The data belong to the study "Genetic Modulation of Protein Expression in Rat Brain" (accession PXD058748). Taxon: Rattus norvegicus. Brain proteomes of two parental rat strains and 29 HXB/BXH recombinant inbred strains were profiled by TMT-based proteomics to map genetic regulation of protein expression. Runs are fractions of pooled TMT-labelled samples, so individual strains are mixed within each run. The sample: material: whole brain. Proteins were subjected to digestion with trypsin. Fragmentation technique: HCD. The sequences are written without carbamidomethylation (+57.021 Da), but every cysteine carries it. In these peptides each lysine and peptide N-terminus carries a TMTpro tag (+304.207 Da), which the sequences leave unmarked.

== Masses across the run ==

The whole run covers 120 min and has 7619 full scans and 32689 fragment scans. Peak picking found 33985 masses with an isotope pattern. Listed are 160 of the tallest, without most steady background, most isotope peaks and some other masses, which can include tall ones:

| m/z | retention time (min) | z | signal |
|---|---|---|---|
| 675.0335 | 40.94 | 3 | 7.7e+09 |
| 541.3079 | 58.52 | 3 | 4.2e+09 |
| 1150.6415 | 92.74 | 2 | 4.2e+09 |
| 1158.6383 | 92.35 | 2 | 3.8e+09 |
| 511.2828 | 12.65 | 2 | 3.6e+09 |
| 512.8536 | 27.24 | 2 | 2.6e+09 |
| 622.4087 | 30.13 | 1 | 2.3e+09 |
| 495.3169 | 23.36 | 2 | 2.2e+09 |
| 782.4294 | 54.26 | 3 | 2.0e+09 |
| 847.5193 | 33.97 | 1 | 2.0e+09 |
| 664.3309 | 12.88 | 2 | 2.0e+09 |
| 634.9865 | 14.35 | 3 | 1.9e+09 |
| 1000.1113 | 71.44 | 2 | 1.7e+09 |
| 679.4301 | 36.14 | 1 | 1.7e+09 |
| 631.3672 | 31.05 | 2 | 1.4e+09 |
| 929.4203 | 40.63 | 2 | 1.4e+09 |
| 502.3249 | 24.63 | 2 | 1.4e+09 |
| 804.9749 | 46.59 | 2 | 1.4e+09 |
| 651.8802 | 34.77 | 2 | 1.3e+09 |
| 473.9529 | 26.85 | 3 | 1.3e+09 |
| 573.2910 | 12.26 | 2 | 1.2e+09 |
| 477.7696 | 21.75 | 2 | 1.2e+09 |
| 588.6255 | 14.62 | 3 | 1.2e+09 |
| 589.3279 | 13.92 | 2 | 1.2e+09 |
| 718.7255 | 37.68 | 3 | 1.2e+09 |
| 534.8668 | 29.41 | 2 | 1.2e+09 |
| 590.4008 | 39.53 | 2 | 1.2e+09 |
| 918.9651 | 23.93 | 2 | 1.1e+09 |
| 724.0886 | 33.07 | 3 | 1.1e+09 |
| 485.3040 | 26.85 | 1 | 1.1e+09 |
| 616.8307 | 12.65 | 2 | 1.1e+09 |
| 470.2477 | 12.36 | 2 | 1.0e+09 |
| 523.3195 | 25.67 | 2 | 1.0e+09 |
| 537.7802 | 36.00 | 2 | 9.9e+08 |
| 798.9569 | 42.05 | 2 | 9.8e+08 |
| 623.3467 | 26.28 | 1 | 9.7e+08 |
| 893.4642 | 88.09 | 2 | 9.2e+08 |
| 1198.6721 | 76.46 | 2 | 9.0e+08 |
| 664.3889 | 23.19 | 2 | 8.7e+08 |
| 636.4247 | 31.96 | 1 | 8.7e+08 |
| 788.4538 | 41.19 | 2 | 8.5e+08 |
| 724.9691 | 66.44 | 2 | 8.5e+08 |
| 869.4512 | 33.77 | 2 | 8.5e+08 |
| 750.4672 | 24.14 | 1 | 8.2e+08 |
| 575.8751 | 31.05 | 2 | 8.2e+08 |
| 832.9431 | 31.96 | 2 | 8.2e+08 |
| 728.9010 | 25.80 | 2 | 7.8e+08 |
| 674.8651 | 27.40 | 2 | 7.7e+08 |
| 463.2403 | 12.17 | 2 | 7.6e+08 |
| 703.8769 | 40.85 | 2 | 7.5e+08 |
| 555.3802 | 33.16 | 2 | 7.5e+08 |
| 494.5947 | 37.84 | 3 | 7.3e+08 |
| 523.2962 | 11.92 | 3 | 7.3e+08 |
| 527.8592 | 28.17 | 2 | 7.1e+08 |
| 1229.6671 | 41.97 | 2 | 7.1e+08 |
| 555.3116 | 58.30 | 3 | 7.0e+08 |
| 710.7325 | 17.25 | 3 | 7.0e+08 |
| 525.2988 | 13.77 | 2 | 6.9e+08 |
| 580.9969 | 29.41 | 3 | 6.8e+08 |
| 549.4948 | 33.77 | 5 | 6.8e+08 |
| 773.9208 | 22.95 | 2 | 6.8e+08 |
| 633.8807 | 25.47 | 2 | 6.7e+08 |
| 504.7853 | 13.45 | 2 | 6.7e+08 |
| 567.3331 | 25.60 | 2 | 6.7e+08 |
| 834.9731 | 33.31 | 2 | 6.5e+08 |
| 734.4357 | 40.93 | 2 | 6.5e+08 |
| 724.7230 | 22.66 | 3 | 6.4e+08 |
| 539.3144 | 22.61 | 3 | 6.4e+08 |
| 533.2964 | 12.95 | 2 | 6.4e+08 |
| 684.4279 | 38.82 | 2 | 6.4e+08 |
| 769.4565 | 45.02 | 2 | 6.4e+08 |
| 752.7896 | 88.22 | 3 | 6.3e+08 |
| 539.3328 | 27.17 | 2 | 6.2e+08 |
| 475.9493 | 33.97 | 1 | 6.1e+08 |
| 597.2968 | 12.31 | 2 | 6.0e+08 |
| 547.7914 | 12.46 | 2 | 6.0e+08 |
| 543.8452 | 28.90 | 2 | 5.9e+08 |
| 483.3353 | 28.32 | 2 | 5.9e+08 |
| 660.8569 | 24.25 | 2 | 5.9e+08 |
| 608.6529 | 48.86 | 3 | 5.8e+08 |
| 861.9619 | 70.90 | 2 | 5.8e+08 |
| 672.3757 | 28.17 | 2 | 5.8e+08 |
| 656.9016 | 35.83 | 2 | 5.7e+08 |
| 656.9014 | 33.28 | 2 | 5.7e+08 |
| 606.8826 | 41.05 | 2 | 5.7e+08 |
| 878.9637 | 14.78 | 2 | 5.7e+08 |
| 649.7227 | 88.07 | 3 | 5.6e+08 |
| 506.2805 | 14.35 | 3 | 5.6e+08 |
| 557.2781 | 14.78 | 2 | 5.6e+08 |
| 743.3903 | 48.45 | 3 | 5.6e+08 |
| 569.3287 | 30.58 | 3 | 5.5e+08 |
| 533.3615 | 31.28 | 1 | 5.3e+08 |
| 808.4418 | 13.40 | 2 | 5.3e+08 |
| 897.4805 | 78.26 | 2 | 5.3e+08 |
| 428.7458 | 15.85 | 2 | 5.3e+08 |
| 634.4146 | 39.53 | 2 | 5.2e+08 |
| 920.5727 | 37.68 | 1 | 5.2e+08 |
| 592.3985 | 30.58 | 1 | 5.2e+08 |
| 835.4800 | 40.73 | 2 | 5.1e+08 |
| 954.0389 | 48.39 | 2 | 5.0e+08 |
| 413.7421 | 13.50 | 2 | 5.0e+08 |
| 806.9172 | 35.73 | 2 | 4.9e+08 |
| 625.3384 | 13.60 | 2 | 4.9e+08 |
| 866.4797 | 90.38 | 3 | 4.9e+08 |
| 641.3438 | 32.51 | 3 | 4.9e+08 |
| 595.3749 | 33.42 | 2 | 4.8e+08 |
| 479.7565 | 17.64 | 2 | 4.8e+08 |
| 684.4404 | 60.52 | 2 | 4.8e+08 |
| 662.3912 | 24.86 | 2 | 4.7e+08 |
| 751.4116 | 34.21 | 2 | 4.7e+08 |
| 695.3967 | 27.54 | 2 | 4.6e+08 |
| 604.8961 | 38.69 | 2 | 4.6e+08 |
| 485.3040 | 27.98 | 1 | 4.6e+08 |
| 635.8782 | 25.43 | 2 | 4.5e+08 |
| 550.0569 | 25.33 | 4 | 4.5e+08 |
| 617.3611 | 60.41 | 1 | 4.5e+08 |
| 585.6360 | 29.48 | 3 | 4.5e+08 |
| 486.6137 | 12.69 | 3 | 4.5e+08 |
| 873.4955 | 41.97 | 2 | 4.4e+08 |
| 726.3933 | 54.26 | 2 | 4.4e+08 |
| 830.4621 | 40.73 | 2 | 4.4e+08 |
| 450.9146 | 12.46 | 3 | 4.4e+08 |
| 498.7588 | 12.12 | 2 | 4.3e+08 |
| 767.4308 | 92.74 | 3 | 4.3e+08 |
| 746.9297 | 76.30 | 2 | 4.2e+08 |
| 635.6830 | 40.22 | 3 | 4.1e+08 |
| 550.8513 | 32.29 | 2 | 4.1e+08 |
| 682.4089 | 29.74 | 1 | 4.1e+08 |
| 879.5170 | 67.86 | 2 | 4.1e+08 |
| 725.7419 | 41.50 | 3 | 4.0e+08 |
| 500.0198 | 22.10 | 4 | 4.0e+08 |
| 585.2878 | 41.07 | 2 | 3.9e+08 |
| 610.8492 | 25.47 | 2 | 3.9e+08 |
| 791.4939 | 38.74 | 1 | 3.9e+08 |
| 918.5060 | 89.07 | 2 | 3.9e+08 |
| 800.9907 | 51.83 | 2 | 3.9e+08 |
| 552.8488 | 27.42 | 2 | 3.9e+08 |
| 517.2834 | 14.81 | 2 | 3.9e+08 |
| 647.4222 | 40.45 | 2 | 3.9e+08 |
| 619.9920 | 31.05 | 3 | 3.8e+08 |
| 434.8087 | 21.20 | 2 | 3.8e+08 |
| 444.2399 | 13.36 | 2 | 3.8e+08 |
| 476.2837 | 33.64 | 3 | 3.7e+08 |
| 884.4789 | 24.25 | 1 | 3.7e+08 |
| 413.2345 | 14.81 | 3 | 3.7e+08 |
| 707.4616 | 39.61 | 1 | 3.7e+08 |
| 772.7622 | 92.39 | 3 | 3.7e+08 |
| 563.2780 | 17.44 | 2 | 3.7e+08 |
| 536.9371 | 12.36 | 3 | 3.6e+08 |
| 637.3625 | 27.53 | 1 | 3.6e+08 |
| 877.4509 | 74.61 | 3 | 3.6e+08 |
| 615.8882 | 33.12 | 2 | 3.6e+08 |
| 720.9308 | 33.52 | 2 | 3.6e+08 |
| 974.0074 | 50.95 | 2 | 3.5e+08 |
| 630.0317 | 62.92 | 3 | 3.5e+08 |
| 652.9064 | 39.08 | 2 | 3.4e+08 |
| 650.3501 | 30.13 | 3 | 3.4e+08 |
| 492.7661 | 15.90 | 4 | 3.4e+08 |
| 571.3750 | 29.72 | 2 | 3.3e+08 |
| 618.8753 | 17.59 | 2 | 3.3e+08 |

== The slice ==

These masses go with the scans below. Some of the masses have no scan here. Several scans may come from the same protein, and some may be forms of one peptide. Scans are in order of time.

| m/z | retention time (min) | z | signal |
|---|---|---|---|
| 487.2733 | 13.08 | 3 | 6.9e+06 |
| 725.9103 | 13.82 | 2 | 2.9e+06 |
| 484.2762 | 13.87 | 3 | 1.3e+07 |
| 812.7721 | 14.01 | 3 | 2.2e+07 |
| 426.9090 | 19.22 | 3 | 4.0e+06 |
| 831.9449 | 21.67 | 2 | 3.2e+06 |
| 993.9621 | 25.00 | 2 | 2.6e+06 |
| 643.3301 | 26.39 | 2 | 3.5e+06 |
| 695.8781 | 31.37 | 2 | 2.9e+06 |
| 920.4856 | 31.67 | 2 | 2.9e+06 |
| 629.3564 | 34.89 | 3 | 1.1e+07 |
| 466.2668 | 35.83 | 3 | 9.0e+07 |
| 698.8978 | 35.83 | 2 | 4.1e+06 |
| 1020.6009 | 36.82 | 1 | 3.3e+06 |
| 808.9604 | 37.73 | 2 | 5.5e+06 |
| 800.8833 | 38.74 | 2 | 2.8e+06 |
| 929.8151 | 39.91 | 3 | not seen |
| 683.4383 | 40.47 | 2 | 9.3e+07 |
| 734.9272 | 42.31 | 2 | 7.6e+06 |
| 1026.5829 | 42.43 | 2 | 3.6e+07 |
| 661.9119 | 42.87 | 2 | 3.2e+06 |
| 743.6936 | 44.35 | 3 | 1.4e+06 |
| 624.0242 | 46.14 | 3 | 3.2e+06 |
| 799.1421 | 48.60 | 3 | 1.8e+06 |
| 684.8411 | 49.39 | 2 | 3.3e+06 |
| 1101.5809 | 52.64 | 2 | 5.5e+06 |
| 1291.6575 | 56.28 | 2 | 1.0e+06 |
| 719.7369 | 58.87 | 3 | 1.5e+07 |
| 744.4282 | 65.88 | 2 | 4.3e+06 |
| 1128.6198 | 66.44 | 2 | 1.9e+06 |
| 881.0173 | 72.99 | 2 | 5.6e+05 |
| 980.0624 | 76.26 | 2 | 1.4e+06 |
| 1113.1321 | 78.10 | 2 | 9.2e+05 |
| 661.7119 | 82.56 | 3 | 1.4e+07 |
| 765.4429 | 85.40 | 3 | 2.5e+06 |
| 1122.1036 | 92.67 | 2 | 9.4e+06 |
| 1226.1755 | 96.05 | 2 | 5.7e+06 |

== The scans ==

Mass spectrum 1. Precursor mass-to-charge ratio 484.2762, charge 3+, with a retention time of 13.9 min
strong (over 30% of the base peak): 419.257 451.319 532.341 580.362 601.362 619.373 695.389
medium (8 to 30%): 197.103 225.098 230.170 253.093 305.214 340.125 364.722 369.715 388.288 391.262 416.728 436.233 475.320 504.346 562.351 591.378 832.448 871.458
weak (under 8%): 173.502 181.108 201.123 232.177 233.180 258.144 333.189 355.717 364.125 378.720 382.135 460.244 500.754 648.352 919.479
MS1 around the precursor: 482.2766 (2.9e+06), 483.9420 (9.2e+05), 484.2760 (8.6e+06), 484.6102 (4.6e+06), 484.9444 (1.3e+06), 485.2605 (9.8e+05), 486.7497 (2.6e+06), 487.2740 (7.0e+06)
Call: NLSHDEK [99%]
From: Transcription factor A, mitochondrial (Tfam, Q91ZW1)
What each peak is: 419.257 b1, 619.373 b3, 532.341 b2, 695.389 y3, 451.319 y1, 580.362 y2, 601.362 b3-H2O, 305.214 whole tag, 504.346 a2, 436.233 b5 2+, 253.093 int(HD), 416.728 y4 2+, 591.378 a3, 225.098 int(SH), 562.351 y2-H2O, 340.125 int(SHD), 871.458 b5, 369.715 b4-H2O 2+, 391.262 a1, 197.103 int(SH-CO), 832.448 y4, 919.479 y5, 201.123 int(LS), 460.244 y5 2+, 382.135 int(HDE), 500.754 b6 2+, 364.125 int(HDE-H2O), 378.720 b4 2+

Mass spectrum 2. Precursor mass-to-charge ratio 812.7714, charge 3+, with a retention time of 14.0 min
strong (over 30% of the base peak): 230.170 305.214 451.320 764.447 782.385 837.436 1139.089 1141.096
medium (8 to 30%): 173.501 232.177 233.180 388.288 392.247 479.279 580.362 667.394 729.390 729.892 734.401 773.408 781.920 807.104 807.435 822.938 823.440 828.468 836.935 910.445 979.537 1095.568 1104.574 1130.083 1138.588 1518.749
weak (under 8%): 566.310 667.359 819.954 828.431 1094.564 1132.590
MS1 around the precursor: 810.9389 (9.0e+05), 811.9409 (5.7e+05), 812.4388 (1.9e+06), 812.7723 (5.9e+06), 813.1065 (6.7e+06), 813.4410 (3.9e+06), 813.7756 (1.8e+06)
Call: SSSTDQKDSQPSEK [99%]
From: Neurofilament heavy polypeptide (Nefh, P16884)
What each peak is: 764.447 y4, 451.320 y1, 782.385 b5, 305.214 whole tag, 729.892 b8 2+ isotope, 729.390 b8 2+, 392.247 b1, 979.537 y6, 836.935 b10 2+, 580.362 y2, 807.435 precursor-NH3 3+ isotope, 667.394 y3, 1095.568 y7 isotope, 910.445 b6, 479.279 b2, 807.104 precursor-NH3 3+, 667.359 b4, 566.310 b3, 1094.564 y7

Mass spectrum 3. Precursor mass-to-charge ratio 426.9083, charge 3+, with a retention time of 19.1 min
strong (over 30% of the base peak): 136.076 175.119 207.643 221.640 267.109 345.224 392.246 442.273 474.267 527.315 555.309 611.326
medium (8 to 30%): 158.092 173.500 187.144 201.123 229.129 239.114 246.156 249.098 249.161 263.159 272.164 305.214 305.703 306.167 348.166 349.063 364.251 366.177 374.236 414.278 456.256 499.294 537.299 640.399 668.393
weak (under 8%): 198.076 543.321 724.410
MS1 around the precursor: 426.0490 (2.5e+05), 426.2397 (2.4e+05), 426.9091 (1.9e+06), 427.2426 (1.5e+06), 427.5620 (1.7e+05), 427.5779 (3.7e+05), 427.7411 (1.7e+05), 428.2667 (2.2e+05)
Call: SYIHEVAR [99%]
From: Unconventional myosin-Id (Myo1d, Q63357)
What each peak is: 392.246 b1, 175.119 y1, 474.267 y4, 555.309 b2, 611.326 y5, 136.076 immonium Y, 345.224 y3, 527.315 a2, 267.109 int(HE), 158.092 y1-NH3, 229.129 y2-NH3, 306.167 y5 2+, 305.214 whole tag, 668.393 b3, 239.114 int(HE-CO), 537.299 b2-H2O, 348.166 int(HEV-H2O), 364.251 a1, 246.156 y2, 366.177 int(HEV), 456.256 y4-H2O, 249.098 int(HE-H2O), 640.399 a3, 724.410 y6

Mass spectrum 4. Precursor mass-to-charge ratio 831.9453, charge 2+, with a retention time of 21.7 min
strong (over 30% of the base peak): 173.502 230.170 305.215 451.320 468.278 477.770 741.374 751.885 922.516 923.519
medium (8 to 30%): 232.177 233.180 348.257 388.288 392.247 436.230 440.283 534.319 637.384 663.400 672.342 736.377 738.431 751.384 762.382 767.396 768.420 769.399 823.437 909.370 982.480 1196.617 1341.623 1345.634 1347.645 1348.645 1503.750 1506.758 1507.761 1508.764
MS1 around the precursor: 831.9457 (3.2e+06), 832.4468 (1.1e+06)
Call: YGTDPSTGEK [99%]
From: RING-type E3 ubiquitin-protein ligase PPIL2 (Ppil2, A6JSN3)
What each peak is: 741.374 b4, 922.516 y6, 451.320 y1, 305.215 whole tag, 468.278 b1, 637.384 y3, 440.283 a1, 738.431 y4, 823.437 precursor-NH3 2+

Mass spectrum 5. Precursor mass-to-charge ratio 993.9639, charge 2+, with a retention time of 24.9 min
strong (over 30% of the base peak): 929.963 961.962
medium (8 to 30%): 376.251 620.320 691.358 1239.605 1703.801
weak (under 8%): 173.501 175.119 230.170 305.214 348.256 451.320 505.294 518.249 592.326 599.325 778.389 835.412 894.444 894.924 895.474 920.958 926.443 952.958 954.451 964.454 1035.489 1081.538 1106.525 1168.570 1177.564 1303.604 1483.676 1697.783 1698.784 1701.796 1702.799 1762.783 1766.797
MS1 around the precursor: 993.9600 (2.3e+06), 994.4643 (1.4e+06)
Call: AEDASGEAAAM(ox)LNNM(ox)R [99%]
From: Solute carrier family 12 member 5 (Slc12a5, Q63633)
What each peak is: 961.962 precursor-CH4SO 2+, 620.320 b3, 376.251 b1, 691.358 b4, 778.389 b5, 305.214 whole tag, 964.454 b7, 1106.525 b9, 505.294 b2, 1035.489 b8, 1177.564 b10, 1303.604 y13-CH4SO, 175.119 y1, 835.412 b6, 348.256 a1, 599.325 y5-CH4SO, 592.326 a3

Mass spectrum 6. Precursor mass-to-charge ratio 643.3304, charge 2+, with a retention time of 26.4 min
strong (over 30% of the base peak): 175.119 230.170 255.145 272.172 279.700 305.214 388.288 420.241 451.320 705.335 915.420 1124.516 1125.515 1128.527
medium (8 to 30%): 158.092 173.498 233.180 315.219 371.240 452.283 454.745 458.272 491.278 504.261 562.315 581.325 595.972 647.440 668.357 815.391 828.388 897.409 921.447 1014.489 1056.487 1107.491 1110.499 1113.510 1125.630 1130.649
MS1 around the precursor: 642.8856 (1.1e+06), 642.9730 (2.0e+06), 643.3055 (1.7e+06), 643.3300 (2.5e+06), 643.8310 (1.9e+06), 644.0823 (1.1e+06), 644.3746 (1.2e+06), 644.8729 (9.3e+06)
Call: FESCSVPR [99%]
From: Guanylate cyclase soluble subunit alpha-1 (Gucy1a1, P19686)
What each peak is: 255.145 y2-NH3, 305.214 whole tag, 272.172 y2, 705.335 y6, 915.420 b5, 175.119 y1, 452.283 b1, 897.409 b5-H2O, 581.325 b2, 371.240 y3, 828.388 b4, 668.357 b3, 158.092 y1-NH3, 1014.489 b6, 458.272 y4

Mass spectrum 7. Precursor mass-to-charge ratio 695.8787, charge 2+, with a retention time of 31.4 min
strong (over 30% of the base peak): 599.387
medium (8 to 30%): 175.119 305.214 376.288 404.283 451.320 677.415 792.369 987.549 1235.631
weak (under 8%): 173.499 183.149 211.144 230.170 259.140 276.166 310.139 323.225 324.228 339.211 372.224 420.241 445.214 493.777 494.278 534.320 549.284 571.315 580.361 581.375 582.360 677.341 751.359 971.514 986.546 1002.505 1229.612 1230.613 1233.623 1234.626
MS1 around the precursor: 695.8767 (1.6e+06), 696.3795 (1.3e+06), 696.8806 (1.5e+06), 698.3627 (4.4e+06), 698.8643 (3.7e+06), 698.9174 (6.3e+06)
Call: DEQDPLLTR [99%]
From: Pre-mRNA-splicing factor CWC22 homolog (LOC134479416, A0ABK0LKE9)
What each peak is: 599.387 y5, 792.369 b4, 175.119 y1, 305.214 whole tag, 420.241 b1, 971.514 y8, 211.144 int(PL), 582.360 y5-NH3, 183.149 int(PL-CO), 372.224 y3-NH3, 324.228 int(PLL), 549.284 b2, 259.140 y2-NH3, 276.166 y2, 1002.505 b6, 677.341 b3, 581.375 y5-H2O

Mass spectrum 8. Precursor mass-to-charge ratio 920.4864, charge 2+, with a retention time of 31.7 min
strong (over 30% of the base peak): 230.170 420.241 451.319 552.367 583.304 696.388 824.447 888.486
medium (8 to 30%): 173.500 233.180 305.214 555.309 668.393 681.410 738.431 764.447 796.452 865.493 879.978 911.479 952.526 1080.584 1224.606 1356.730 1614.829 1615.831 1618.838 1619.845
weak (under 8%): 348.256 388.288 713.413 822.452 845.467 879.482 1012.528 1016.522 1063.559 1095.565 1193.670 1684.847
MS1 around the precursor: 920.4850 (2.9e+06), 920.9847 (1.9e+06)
Call: DYIQSTM(ox)ETK [99%]
From: non-specific serine/threonine protein kinase (Tp53rka, A6JXF6)
What each peak is: 888.486 precursor-CH4SO 2+, 420.241 b1, 583.304 b2, 696.388 b3, 451.319 y1, 824.447 b4, 552.367 y2, 305.214 whole tag, 952.526 y6-CH4SO, 668.393 a3, 1080.584 y7-CH4SO, 764.447 y4-CH4SO, 911.479 b5, 555.309 a2, 865.493 y5-CH4SO, 681.410 y3, 1356.730 y9-CH4SO, 1224.606 b8-CH4SO, 796.452 a4, 1016.522 y6, 1095.565 b7-CH4SO, 1193.670 y8-CH4SO, 1012.528 b6

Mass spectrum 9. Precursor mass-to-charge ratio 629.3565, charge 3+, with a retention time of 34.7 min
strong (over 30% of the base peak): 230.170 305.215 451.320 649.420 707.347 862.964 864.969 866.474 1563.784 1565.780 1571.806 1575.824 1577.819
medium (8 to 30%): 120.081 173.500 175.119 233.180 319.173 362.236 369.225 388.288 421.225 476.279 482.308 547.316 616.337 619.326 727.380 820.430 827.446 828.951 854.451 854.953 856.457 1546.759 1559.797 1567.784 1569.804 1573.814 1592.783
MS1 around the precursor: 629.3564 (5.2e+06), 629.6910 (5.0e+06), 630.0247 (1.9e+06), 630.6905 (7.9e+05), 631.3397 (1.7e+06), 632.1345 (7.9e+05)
Call: GGGACLFNRPTK [99%]
From: ADAM metallopeptidase domain 23 (Adam23, A0A8I6AMQ9)
What each peak is: 649.420 y3, 305.215 whole tag, 451.320 y1, 707.347 b5, 547.316 b4, 820.430 b6, 619.326 b9 2+, 120.081 immonium F, 362.236 b1, 476.279 b3

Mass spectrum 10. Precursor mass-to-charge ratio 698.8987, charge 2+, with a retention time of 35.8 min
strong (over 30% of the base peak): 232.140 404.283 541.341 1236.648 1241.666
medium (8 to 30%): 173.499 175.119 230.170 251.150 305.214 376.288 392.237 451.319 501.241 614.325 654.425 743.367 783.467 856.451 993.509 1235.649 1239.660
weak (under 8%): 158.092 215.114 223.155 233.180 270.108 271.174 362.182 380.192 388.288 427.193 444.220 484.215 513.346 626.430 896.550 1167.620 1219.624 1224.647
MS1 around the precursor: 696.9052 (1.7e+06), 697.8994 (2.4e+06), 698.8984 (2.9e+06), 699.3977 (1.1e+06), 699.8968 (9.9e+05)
Call: VHIEIGPDGR [99%]
From: Heterogeneous nuclear ribonucleoprotein H2 (Hnrnph1, A0ABZ3NNF1) (or a close relative)
What each peak is: 232.140 y2, 404.283 b1, 541.341 b2, 993.509 y9, 614.325 y6, 376.288 a1, 305.214 whole tag, 783.467 b4, 501.241 y5, 175.119 y1, 654.425 b3, 856.451 y8, 743.367 y7, 251.150 int(HI), 484.215 y5-NH3, 362.182 int(HIE-H2O), 380.192 int(HIE), 513.346 a2, 223.155 int(HI-CO), 158.092 y1-NH3, 896.550 b5, 444.220 y4, 427.193 y4-NH3, 270.108 int(GPD), 215.114 y2-NH3, 626.430 a3

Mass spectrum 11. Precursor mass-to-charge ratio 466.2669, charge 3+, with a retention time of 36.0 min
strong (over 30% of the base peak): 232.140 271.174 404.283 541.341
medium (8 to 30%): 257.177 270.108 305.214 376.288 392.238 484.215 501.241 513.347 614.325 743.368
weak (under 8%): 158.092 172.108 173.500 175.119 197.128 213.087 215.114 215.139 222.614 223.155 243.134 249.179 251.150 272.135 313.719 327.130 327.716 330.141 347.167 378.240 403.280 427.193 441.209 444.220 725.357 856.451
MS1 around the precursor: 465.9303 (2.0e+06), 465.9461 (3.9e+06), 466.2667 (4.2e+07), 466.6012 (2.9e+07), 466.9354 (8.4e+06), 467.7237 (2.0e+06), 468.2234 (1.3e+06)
Same neutral mass as scan 10, at another charge and at about the same time. Shared peaks include scan 10's b2, y1, y2, y4, y5, y6, y7 and y8.
Call: VHIEIGPDGR [99%]
From: Heterogeneous nuclear ribonucleoprotein H2 (Hnrnph1, A0ABZ3NNF1) (or a close relative)
What each peak is: 404.283 b1, 232.140 y2, 541.341 b2, 271.174 b2 2+, 501.241 y5, 614.325 y6, 376.288 a1, 743.368 y7, 513.347 a2, 305.214 whole tag, 392.238 b4 2+, 270.108 int(GPD), 484.215 y5-NH3, 215.139 int(IE-CO), 725.357 y7-H2O, 175.119 y1, 158.092 y1-NH3, 444.220 y4, 327.716 b3 2+, 856.451 y8, 427.193 y4-NH3, 213.087 int(PD), 223.155 int(HI-CO), 215.114 y2-NH3, 243.134 int(IE), 347.167 y3, 330.141 y3-NH3, 251.150 int(HI), 222.614 y4 2+, 327.130 int(GPDG)

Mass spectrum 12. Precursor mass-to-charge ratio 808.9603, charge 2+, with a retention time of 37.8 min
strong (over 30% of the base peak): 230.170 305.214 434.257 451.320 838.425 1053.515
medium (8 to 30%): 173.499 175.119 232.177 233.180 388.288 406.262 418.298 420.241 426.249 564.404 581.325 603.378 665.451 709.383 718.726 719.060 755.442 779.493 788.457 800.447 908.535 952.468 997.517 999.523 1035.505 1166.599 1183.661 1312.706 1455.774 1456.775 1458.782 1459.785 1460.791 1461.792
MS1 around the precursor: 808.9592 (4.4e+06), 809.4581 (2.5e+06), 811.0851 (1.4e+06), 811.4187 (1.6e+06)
Call: EFQENTIK [99%]
From: LINE-1 retrotransposable element ORF1 protein (Q6TXE2)
What each peak is: 451.320 y1, 434.257 b1, 305.214 whole tag, 838.425 b4, 1053.515 b6, 564.404 y2, 709.383 b3, 581.325 b2, 952.468 b5, 779.493 y4, 665.451 y3, 406.262 a1, 1166.599 b7, 1035.505 b6-H2O, 908.535 y5, 1183.661 y7, 800.447 precursor-NH3 2+

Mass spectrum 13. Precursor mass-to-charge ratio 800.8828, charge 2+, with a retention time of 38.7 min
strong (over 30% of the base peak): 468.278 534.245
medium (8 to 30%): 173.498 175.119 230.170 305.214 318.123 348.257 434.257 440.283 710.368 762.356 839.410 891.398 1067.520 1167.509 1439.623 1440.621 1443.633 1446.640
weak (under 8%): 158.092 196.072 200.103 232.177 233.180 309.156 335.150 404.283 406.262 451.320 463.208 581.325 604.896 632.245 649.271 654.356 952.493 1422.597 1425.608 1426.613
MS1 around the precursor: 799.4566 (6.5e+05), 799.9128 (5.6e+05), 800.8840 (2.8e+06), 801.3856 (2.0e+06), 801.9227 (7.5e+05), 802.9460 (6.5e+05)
Call: EFEELDAQCR [99%]
From: Tyrosine-protein phosphatase non-receptor type 2 (Ptpn2, P35233)
What each peak is: 534.245 y4, 434.257 b1, 1067.520 b6, 839.410 b4, 175.119 y1, 305.214 whole tag, 318.123 y2-NH3, 1167.509 y9, 762.356 y6, 710.368 b3, 891.398 y7, 406.262 a1, 581.325 b2, 335.150 y2, 158.092 y1-NH3, 649.271 y5, 463.208 y3, 632.245 y5-NH3, 200.103 int(AQ), 952.493 b5

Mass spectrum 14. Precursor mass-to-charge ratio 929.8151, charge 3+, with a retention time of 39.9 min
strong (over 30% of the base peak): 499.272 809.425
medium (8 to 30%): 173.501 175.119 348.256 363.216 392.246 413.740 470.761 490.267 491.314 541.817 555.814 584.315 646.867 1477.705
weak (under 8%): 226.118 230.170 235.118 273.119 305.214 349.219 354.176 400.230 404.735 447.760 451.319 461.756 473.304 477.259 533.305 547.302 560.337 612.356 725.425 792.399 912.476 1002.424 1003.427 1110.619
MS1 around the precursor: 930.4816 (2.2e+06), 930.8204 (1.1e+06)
Call: SVPHTNGLLSPQQAEDPGAPSPQR [99%]
From: T-box brain transcription factor 1 (Tbr1, D4A6N8)
What each peak is: 809.425 y8, 499.272 b7 2+, 491.314 b2, 555.814 b8 2+, 363.216 b4 2+, 392.246 b1, 584.315 y5, 175.119 y1, 646.867 b10-H2O 2+, 470.761 b6 2+, 413.740 b5 2+, 1477.705 y14, 490.267 b7-H2O 2+, 612.356 b9 2+, 226.118 int(PQ), 725.425 b4, 305.214 whole tag, 461.756 b6-H2O 2+, 400.230 y3, 473.304 b2-H2O, 354.176 int(PQQ), 273.119 int(TNG), 792.399 y8-NH3, 235.118 int(PH), 547.302 b8-NH3 2+, 404.735 b5-H2O 2+, 1110.619 b8

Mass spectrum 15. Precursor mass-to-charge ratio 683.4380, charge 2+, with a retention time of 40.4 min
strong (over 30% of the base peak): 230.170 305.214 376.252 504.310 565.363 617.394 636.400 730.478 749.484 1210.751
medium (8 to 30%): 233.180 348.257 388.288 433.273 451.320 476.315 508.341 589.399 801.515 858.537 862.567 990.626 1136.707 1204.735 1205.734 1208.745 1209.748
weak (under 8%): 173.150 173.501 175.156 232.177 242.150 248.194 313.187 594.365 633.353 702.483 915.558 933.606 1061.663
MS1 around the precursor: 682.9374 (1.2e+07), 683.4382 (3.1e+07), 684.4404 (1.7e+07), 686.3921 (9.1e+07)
Call: AGAILGQK [90%]; else AGAILQGK [5%]
The peaks leave doubt about the order of one residue pair.
From: B-cell scaffold protein with ankyrin repeats 1 (Bank1, Q6TUE0)
What each peak is under the best match: 504.310 b3, 617.394 b4, 636.400 y3, 730.478 b5, 376.252 b1, 749.484 y4, 305.214 whole tag, 433.273 b2, 476.315 a3, 451.320 y1, 348.257 a1, 589.399 a4, 990.626 y7, 862.567 y5, 702.483 a5, 915.558 b7, 242.150 int(GAI), 933.606 y6

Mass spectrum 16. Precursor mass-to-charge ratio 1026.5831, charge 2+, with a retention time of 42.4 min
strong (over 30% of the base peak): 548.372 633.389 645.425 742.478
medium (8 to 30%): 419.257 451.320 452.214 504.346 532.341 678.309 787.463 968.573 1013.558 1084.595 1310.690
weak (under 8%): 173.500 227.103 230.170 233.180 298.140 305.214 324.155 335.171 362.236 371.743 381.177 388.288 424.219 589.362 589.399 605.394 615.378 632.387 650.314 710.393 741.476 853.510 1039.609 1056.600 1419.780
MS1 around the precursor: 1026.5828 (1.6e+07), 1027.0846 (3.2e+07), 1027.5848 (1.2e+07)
Call: GGITPGPEAPEPPPK [99%]
From: Disks large-associated protein 4 (Dlgap4, P97839)
What each peak is: 742.478 y4, 633.389 b4, 645.425 y3, 548.372 y2, 532.341 b3, 419.257 b2, 451.320 y1, 504.346 a3, 1084.595 b9, 787.463 b6, 452.214 int(PGPEA), 1013.558 b8, 1310.690 b11, 968.573 y6, 381.177 int(PGPE), 615.378 b4-H2O, 227.103 int(PE), 298.140 int(PEA), 362.236 b1, 305.214 whole tag, 605.394 a4, 1419.780 y11, 324.155 int(PEP), 853.510 y5-H2O, 1056.600 a9, 710.393 y11 2+, 1039.609 y7

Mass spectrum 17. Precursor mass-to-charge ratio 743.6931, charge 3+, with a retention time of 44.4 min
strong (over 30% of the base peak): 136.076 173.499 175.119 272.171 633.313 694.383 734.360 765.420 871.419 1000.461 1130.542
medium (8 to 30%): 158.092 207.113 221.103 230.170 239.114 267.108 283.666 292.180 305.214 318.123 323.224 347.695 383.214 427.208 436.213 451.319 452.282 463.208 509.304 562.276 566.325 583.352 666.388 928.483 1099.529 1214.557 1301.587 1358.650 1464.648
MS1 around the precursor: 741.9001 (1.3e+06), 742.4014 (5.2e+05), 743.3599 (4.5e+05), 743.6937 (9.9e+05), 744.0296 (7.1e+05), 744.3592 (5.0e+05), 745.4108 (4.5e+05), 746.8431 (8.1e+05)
Call: FGGQAYSDVEHTAVQCR [99%]
From: TM2 domain-containing protein 2 (Tm2d2, Q566R2)
What each peak is: 765.420 b5, 734.360 y6, 136.076 immonium Y, 694.383 b4, 633.313 y5, 871.419 y7, 1000.461 y8, 175.119 y1, 1130.542 b8, 566.325 b3, 427.208 y7-H2O 2+, 452.282 b1, 562.276 y4, 1099.529 y9, 463.208 y3, 509.304 b2, 1301.587 y11, 305.214 whole tag, 928.483 b6, 1214.557 y10, 267.108 int(EH), 1358.650 b10, 436.213 y7 2+, 318.123 y2-NH3, 239.114 int(HT), 1464.648 y12, 158.092 y1-NH3, 221.103 int(HT-H2O), 666.388 a4

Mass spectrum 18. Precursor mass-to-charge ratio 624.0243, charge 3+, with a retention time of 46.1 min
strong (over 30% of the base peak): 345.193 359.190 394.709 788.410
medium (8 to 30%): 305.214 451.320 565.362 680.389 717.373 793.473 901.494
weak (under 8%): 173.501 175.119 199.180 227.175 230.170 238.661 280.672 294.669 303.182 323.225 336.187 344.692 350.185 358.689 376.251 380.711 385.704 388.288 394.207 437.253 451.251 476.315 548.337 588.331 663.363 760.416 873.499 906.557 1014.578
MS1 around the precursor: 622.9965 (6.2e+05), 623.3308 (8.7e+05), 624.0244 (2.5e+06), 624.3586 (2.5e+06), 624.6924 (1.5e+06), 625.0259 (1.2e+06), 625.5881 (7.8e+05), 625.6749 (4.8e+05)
Call: GEPEALYAAVNK [99%]
From: Intersectin 2 (Itsn2, A0A8I6A8K6)
What each peak is: 788.410 b5, 565.362 y2, 901.494 b6, 717.373 b4, 451.320 y1, 305.214 whole tag, 588.331 b3, 873.499 a6, 760.416 a5, 548.337 y2-NH3

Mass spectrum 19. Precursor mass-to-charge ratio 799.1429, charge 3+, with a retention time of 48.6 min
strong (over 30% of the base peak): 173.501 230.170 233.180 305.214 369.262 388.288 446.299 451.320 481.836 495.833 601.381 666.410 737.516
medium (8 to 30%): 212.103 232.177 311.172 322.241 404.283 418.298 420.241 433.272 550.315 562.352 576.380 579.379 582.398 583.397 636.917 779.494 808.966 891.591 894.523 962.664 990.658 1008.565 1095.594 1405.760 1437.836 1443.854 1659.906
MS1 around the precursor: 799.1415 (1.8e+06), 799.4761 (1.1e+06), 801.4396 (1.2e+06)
Call: KPGVPNVSNDLSQK [99%]
From: histone acetyltransferase (Ep300, A0ABK0LGW0)
What each peak is: 451.320 y1, 495.833 b4 2+, 737.516 b1, 666.410 y3, 305.214 whole tag, 601.381 b6 2+, 369.262 b1 2+, 446.299 b3 2+, 212.103 int(PN), 990.658 b4, 579.379 y2, 808.966 b10 2+, 1405.760 y10, 779.494 y4, 1095.594 y7, 962.664 a4, 562.352 y2-NH3, 891.591 b3, 1008.565 y6, 894.523 y5, 311.172 int(VPN)

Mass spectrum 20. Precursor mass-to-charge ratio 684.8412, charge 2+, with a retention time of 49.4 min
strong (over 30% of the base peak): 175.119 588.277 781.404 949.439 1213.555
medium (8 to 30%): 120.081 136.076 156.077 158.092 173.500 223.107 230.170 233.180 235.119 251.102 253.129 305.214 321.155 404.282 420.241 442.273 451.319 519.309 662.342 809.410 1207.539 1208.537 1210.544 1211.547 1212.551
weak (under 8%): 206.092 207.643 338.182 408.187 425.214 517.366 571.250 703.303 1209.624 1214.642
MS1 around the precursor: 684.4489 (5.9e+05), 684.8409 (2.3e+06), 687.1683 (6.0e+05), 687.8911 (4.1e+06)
Call: DVFDYSYR [99%]
From: Sorting nexin 25 (Snx25, A0A8I5ZS17)
What each peak is: 588.277 y4, 175.119 y1, 949.439 y7, 781.404 b4, 136.076 immonium Y, 420.241 b1, 305.214 whole tag, 321.155 y2-NH3, 120.081 immonium F, 519.309 b2, 158.092 y1-NH3, 223.107 int(YS-CO), 251.102 int(YS), 338.182 y2, 408.187 y3-NH3, 703.303 y5, 425.214 y3, 571.250 y4-NH3

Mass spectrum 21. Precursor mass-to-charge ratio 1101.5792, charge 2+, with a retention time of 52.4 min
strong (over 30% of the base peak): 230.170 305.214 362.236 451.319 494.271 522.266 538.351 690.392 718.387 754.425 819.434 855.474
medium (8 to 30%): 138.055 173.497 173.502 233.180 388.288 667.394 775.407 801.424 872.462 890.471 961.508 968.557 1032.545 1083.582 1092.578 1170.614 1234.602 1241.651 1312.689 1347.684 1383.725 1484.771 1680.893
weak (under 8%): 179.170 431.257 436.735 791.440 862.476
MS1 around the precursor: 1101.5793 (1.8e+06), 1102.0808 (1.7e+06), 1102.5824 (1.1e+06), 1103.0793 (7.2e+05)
Call: GCPVTAAASDLTSESK [99%]
From: Holocytochrome c-type synthase (Hccs, D3ZL85)
What each peak is: 522.266 b2, 718.387 b4, 538.351 y2, 494.271 a2, 819.434 b5, 451.319 y1, 754.425 y4, 305.214 whole tag, 362.236 b1, 690.392 a4, 855.474 y5, 961.508 b7, 968.557 y6, 1234.602 b10, 890.471 b6, 1241.651 y9, 667.394 y3, 1032.545 b8, 1312.689 y10, 1170.614 y8, 1383.725 y11, 1484.771 y12, 1347.684 b11, 1083.582 y7, 1680.893 y14, 872.462 b6-H2O, 801.424 b5-H2O, 1092.578 precursor-H2O 2+, 862.476 a6, 791.440 a5

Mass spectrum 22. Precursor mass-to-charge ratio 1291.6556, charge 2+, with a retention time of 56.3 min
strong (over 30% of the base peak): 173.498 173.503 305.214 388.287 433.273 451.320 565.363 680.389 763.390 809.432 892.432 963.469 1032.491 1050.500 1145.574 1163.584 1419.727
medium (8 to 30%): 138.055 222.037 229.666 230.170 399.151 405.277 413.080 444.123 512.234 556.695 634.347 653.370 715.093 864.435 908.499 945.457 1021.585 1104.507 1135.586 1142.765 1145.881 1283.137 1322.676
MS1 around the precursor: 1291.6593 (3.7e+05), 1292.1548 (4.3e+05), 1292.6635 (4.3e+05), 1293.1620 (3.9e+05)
Call: QNSEEASLPGEDIVEDNK [99%]
From: Potassium voltage-gated channel subfamily KQT member 2 (Kcnq2, O88943)
What each peak is: 1050.500 b7, 565.363 y2, 892.432 b5, 451.320 y1, 1419.727 y10, 809.432 y4, 1145.574 b8-H2O, 963.469 b6, 1163.584 b8, 305.214 whole tag, 680.389 y3, 763.390 b4, 1032.491 b7-H2O, 433.273 b1, 908.499 y5, 1021.585 y6, 634.347 b3, 864.435 a5, 1135.586 a8, 1322.676 y9, 512.234 int(PGEDI), 405.277 a1, 945.457 b6-H2O, 1283.137 precursor-NH3 2+, 399.151 int(PGED)

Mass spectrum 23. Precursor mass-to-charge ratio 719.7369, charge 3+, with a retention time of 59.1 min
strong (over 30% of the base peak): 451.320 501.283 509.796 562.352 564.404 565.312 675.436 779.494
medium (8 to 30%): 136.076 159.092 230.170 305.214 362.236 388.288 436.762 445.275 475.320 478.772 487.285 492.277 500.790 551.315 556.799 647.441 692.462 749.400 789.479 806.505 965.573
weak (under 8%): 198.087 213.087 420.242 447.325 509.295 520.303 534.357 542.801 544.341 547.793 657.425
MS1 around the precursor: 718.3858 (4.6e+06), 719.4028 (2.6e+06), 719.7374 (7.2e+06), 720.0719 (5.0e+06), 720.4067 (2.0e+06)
Call: GISYYIGAQSNFTK [40%]
From: Transporter (Slc6a14, A0A8I6A5L0), if the peptide is right
What each peak is: 451.320 y1, 562.352 b3, 475.320 b2, 305.214 whole tag, 136.076 immonium Y, 362.236 b1, 544.341 b3-H2O, 534.357 a3, 447.325 a2

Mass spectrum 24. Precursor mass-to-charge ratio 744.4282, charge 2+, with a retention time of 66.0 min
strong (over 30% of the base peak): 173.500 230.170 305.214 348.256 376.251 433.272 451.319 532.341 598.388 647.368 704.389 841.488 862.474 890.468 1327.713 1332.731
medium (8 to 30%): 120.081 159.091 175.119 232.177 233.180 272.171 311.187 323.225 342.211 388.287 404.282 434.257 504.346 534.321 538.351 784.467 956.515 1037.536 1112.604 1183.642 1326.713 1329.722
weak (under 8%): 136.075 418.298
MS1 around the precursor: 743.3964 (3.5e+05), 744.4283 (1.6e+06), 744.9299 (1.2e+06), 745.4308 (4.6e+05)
Call: AGVDGWFK [99%]
From: Protein kinase C beta type (Prkcb, P68403)
What each peak is: 451.319 y1, 647.368 b4, 841.488 y4, 376.251 b1, 598.388 y2, 305.214 whole tag, 433.272 b2, 348.256 a1, 704.389 b5, 862.474 a6, 532.341 b3, 890.468 b6, 1037.536 b7, 504.346 a3, 1112.604 y7, 956.515 y5, 120.081 immonium F, 159.091 immonium W, 784.467 y3

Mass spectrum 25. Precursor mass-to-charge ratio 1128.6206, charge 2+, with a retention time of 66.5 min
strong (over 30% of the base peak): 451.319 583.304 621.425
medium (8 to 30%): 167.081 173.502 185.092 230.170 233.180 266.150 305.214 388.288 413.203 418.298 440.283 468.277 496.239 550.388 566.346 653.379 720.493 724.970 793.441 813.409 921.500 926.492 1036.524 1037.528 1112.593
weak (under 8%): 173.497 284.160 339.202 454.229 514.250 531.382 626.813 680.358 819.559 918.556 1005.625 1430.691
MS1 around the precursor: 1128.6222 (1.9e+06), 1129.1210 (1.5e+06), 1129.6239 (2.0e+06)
Call: YDPLQDNTGEVVAVK [99%]
From: Tyrosine-protein kinase JAK2 (Jak2, Q62689)
What each peak is: 583.304 b2, 451.319 y1, 621.425 y3, 550.388 y2, 305.214 whole tag, 468.277 b1, 720.493 y4, 440.283 a1, 793.441 b4, 1037.528 b6 isotope, 921.500 b5, 1036.524 b6, 339.202 int(PLQ), 1005.625 y7, 680.358 b3, 819.559 y5, 454.229 int(DPLQ)

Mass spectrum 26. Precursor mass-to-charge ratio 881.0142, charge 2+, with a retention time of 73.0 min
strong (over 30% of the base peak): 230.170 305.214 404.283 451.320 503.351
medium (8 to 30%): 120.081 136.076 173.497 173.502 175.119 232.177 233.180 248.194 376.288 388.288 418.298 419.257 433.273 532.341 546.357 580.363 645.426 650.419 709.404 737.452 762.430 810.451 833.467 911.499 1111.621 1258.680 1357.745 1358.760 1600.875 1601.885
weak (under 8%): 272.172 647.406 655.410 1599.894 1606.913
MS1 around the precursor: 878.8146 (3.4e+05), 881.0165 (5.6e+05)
Call: VVFSLTTEEK [99%]
From: Tetratricopeptide repeat protein 5 (Ttc5, Q5BK48)
What each peak is: 404.283 b1, 451.320 y1, 305.214 whole tag, 503.351 b2, 376.288 a1, 580.363 y2, 650.419 b3, 911.499 y5, 120.081 immonium F, 1111.621 y7, 810.451 y4, 709.404 y3, 737.452 b4, 1357.745 y9, 1258.680 y8

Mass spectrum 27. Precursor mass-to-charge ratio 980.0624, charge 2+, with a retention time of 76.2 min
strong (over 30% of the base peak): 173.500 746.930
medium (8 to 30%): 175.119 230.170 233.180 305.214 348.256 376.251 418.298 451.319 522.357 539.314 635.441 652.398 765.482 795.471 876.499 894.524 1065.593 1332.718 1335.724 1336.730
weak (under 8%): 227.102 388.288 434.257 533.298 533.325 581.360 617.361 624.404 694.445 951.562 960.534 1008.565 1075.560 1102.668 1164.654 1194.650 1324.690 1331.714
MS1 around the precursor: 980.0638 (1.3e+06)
Call: AYLLENGVCIAK [99%]
From: Regulating synaptic membrane exocytosis protein 4 (Rims4, Q8CIX1)
What each peak is: 652.398 b3, 451.319 y1, 305.214 whole tag, 539.314 b2, 376.251 b1, 522.357 y2, 348.256 a1, 765.482 b4, 894.524 b5, 795.471 y4, 1065.593 b7, 635.441 y3, 951.562 y6, 1164.654 b8, 1324.690 b9, 1008.565 b6, 624.404 a3, 1194.650 y8

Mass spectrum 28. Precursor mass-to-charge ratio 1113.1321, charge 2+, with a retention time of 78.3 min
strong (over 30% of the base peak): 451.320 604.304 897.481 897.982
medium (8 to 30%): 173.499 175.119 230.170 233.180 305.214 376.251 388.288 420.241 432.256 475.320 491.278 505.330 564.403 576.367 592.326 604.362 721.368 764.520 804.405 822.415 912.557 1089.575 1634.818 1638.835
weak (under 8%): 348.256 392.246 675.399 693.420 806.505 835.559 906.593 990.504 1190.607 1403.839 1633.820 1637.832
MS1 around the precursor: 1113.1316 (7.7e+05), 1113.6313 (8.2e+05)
Call: DATETPAVTEAASILK [99%]
From: Family with sequence similarity 114, member A2 (Fam114a2, A0ABK0LAK6)
What each peak is: 451.320 y1, 822.415 b5, 564.403 y2, 420.241 b1, 721.368 b4, 305.214 whole tag, 491.278 b2, 1089.575 b8, 764.520 y4, 804.405 b5-H2O, 592.326 b3, 1403.839 y11, 392.246 a1, 693.420 y11-H2O 2+, 835.559 y5, 990.504 b7, 906.593 y6

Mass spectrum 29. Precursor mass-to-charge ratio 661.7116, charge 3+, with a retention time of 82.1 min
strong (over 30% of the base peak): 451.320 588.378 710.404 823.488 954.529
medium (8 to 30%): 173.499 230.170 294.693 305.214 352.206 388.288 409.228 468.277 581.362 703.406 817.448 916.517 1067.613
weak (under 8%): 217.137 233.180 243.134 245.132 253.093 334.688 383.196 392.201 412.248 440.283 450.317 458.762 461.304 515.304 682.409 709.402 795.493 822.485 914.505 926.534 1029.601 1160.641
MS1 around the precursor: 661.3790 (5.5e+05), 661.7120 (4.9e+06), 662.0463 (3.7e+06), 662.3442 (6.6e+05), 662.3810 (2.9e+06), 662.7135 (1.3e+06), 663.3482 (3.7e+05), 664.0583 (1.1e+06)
Call: YLELMIVNDHK [99%]
From: ADAM metallopeptidase domain 23 (Adam23, A0A8I6AMQ9)
What each peak is: 823.488 b4, 710.404 b3, 451.320 y1, 954.529 b5, 588.378 y2, 294.693 y2 2+, 468.277 b1, 581.362 b2, 817.448 y4, 305.214 whole tag, 1067.613 b6, 916.517 y5, 409.228 y4 2+, 703.406 y3, 352.206 y3 2+, 795.493 a4, 458.762 y5 2+, 440.283 a1, 245.132 int(LM), 682.409 a3, 217.137 int(LM-CO), 253.093 int(DH), 1029.601 y6, 243.134 int(LE), 515.304 y6 2+, 926.534 a5, 1160.641 y7

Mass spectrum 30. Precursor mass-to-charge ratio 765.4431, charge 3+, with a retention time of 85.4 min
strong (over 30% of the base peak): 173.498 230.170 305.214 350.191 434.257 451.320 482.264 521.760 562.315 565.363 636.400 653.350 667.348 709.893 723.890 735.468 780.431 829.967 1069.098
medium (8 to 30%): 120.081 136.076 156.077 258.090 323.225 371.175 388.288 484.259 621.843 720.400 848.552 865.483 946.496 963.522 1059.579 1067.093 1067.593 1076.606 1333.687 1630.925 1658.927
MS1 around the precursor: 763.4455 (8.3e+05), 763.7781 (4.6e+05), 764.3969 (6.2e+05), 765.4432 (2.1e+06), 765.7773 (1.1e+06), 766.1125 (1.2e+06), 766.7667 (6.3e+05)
Call: EFRPEIPCILVANK [99%]
From: RAB, member of RAS oncogene family like 2 (Rabl2, A0A0G2QC52)
What each peak is: 780.431 b10 2+, 451.320 y1, 667.348 b8 2+, 636.400 y3, 723.890 b9 2+, 735.468 y4, 565.363 y2, 305.214 whole tag, 829.967 b11 2+, 482.264 b5 2+, 434.257 b1, 1059.579 b6-NH3, 848.552 y5, 258.090 int(PC), 371.175 int(IPC), 963.522 b5, 720.400 b3-NH3, 865.483 b12 2+, 1076.606 b6, 120.081 immonium F, 1333.687 b8, 484.259 int(IPCI), 946.496 b5-NH3, 1630.925 a11, 1658.927 b11

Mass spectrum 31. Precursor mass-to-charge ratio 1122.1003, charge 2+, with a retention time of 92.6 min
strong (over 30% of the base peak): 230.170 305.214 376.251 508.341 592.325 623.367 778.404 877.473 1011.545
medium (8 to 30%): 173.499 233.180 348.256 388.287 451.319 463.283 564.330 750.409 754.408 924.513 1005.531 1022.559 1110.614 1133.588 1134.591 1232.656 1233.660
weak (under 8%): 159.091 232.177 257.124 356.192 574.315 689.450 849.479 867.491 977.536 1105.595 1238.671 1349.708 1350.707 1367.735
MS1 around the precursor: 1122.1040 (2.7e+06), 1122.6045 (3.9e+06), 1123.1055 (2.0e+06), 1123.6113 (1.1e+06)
Call: ASEWVQQVSGLMDGK [99%]
From: Alanine--tRNA ligase, cytoplasmic (Aars1, P50475)
What each peak is: 508.341 y2, 592.325 b3, 778.404 b4, 376.251 b1, 877.473 b5, 305.214 whole tag, 1011.545 y7, 623.367 y3, 750.409 a4, 348.256 a1, 1005.531 b6, 451.319 y1, 463.283 b2, 1134.591 b7 isotope, 754.408 y4, 1133.588 b7, 924.513 y6, 564.330 a3, 1110.614 y8, 1233.660 b8 isotope, 1232.656 b8, 867.491 y5, 1238.671 y9, 1350.707 y10-NH3 isotope, 849.479 y5-H2O, 977.536 a6, 1349.708 y10-NH3, 257.124 int(QQ), 159.091 immonium W, 356.192 int(VQQ), 574.315 b3-H2O, 1105.595 a7

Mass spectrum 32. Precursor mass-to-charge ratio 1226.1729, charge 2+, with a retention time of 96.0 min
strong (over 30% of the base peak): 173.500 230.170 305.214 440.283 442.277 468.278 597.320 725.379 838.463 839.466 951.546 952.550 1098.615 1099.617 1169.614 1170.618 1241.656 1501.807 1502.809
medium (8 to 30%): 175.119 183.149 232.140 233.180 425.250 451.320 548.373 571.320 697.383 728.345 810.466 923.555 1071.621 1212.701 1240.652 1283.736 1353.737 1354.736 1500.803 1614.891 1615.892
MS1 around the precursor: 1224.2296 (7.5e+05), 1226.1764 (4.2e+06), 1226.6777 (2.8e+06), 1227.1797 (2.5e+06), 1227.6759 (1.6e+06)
Call: YEQLLFLAPLGTTEEPLGR [99%]
From: Arf-GAP with GTPase, ANK repeat and PH domain-containing protein 2 (Agap2, Q8CGU4)
What each peak is: 725.379 b3, 442.277 y4, 839.466 b4 isotope, 838.463 b4, 468.278 b1, 952.550 b5 isotope, 597.320 b2, 1170.618 y11 isotope, 951.546 b5, 1169.614 y11, 305.214 whole tag, 440.283 a1, 1098.615 b6, 175.119 y1, 1240.652 y12, 571.320 y5, 697.383 a3, 810.466 a4, 425.250 y4-NH3, 1500.803 y14, 923.555 a5, 232.140 y2, 1353.737 y13

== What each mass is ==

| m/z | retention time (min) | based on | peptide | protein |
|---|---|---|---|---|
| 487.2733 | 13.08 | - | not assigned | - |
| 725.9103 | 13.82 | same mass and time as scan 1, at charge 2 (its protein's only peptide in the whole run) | NLSHDEK | Tfam (rests on one peptide) |
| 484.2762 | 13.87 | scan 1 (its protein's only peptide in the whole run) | NLSHDEK | Tfam (rests on one peptide) |
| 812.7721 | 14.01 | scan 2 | SSSTDQKDSQPSEK | Nefh |
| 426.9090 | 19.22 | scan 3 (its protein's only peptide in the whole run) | SYIHEVAR | Myo1d (rests on one peptide) |
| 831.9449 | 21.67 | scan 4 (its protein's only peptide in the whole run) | YGTDPSTGEK | Ppil2 (rests on one peptide) |
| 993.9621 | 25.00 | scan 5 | AEDASGEAAAM(ox)LNNM(ox)R | Slc12a5 |
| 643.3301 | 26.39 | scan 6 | FESCSVPR | Gucy1a1 |
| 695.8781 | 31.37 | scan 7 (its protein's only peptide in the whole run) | DEQDPLLTR | Pre-mRNA-splicing factor CWC22 homolog (A0ABK0LKE9) (rests on one peptide) |
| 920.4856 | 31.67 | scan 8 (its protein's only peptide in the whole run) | DYIQSTM(ox)ETK | Tp53rka (rests on one peptide) |
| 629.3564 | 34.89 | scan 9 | GGGACLFNRPTK | Adam23 |
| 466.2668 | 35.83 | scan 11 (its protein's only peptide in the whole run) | VHIEIGPDGR | Hnrnph1 (or a close relative) (rests on one peptide) |
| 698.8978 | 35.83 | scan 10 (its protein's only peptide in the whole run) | VHIEIGPDGR | Hnrnph1 (or a close relative) (rests on one peptide) |
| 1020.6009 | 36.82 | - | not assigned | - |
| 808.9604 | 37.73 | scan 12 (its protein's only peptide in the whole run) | EFQENTIK | LINE-1 retrotransposable element ORF1 protein (Q6TXE2) (rests on one peptide) |
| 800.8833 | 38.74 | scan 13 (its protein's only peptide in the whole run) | EFEELDAQCR | Ptpn2 (rests on one peptide) |
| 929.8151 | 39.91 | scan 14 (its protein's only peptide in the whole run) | SVPHTNGLLSPQQAEDPGAPSPQR | Tbr1 (rests on one peptide) |
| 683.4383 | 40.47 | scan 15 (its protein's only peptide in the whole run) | AGAILGQK | Bank1 (rests on one peptide) |
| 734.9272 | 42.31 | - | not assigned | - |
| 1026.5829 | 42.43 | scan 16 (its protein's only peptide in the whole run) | GGITPGPEAPEPPPK | Dlgap4 (rests on one peptide) |
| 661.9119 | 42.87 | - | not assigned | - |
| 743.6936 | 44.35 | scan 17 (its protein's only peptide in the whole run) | FGGQAYSDVEHTAVQCR | Tm2d2 (rests on one peptide) |
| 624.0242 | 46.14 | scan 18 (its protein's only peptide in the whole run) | GEPEALYAAVNK | Itsn2 (rests on one peptide) |
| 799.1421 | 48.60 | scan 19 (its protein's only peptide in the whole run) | KPGVPNVSNDLSQK | Ep300 (rests on one peptide) |
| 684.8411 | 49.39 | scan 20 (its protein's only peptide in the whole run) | DVFDYSYR | Snx25 (rests on one peptide) |
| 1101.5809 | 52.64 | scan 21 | GCPVTAAASDLTSESK | Hccs |
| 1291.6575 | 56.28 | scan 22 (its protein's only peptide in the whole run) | QNSEEASLPGEDIVEDNK | Kcnq2 (rests on one peptide) |
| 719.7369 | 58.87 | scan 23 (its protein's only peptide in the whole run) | GISYYIGAQSNFTK (only a guess) | Slc6a14, if the peptide is right (rests on one peptide) |
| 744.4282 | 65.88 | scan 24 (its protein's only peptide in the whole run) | AGVDGWFK | Prkcb (rests on one peptide) |
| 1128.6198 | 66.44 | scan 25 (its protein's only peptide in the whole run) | YDPLQDNTGEVVAVK | Jak2 (rests on one peptide) |
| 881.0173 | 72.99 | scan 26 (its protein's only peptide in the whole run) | VVFSLTTEEK | Ttc5 (rests on one peptide) |
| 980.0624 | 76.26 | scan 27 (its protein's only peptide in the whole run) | AYLLENGVCIAK | Rims4 (rests on one peptide) |
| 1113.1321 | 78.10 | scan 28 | DATETPAVTEAASILK | Fam114a2 |
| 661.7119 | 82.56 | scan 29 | YLELMIVNDHK | Adam23 |
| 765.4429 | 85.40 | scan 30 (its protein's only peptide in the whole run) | EFRPEIPCILVANK | Rabl2 (rests on one peptide) |
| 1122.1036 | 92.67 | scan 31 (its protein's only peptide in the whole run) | ASEWVQQVSGLMDGK | Aars1 (rests on one peptide) |
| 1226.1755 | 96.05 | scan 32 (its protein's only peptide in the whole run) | YEQLLFLAPLGTTEEPLGR | Agap2 (rests on one peptide) |

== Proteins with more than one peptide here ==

- Scans 9 and 29: 2 peptides of ADAM metallopeptidase domain 23 (Adam23, A0A8I6AMQ9). These scans cover residues 296-306 and 483-494 of its 879 residues.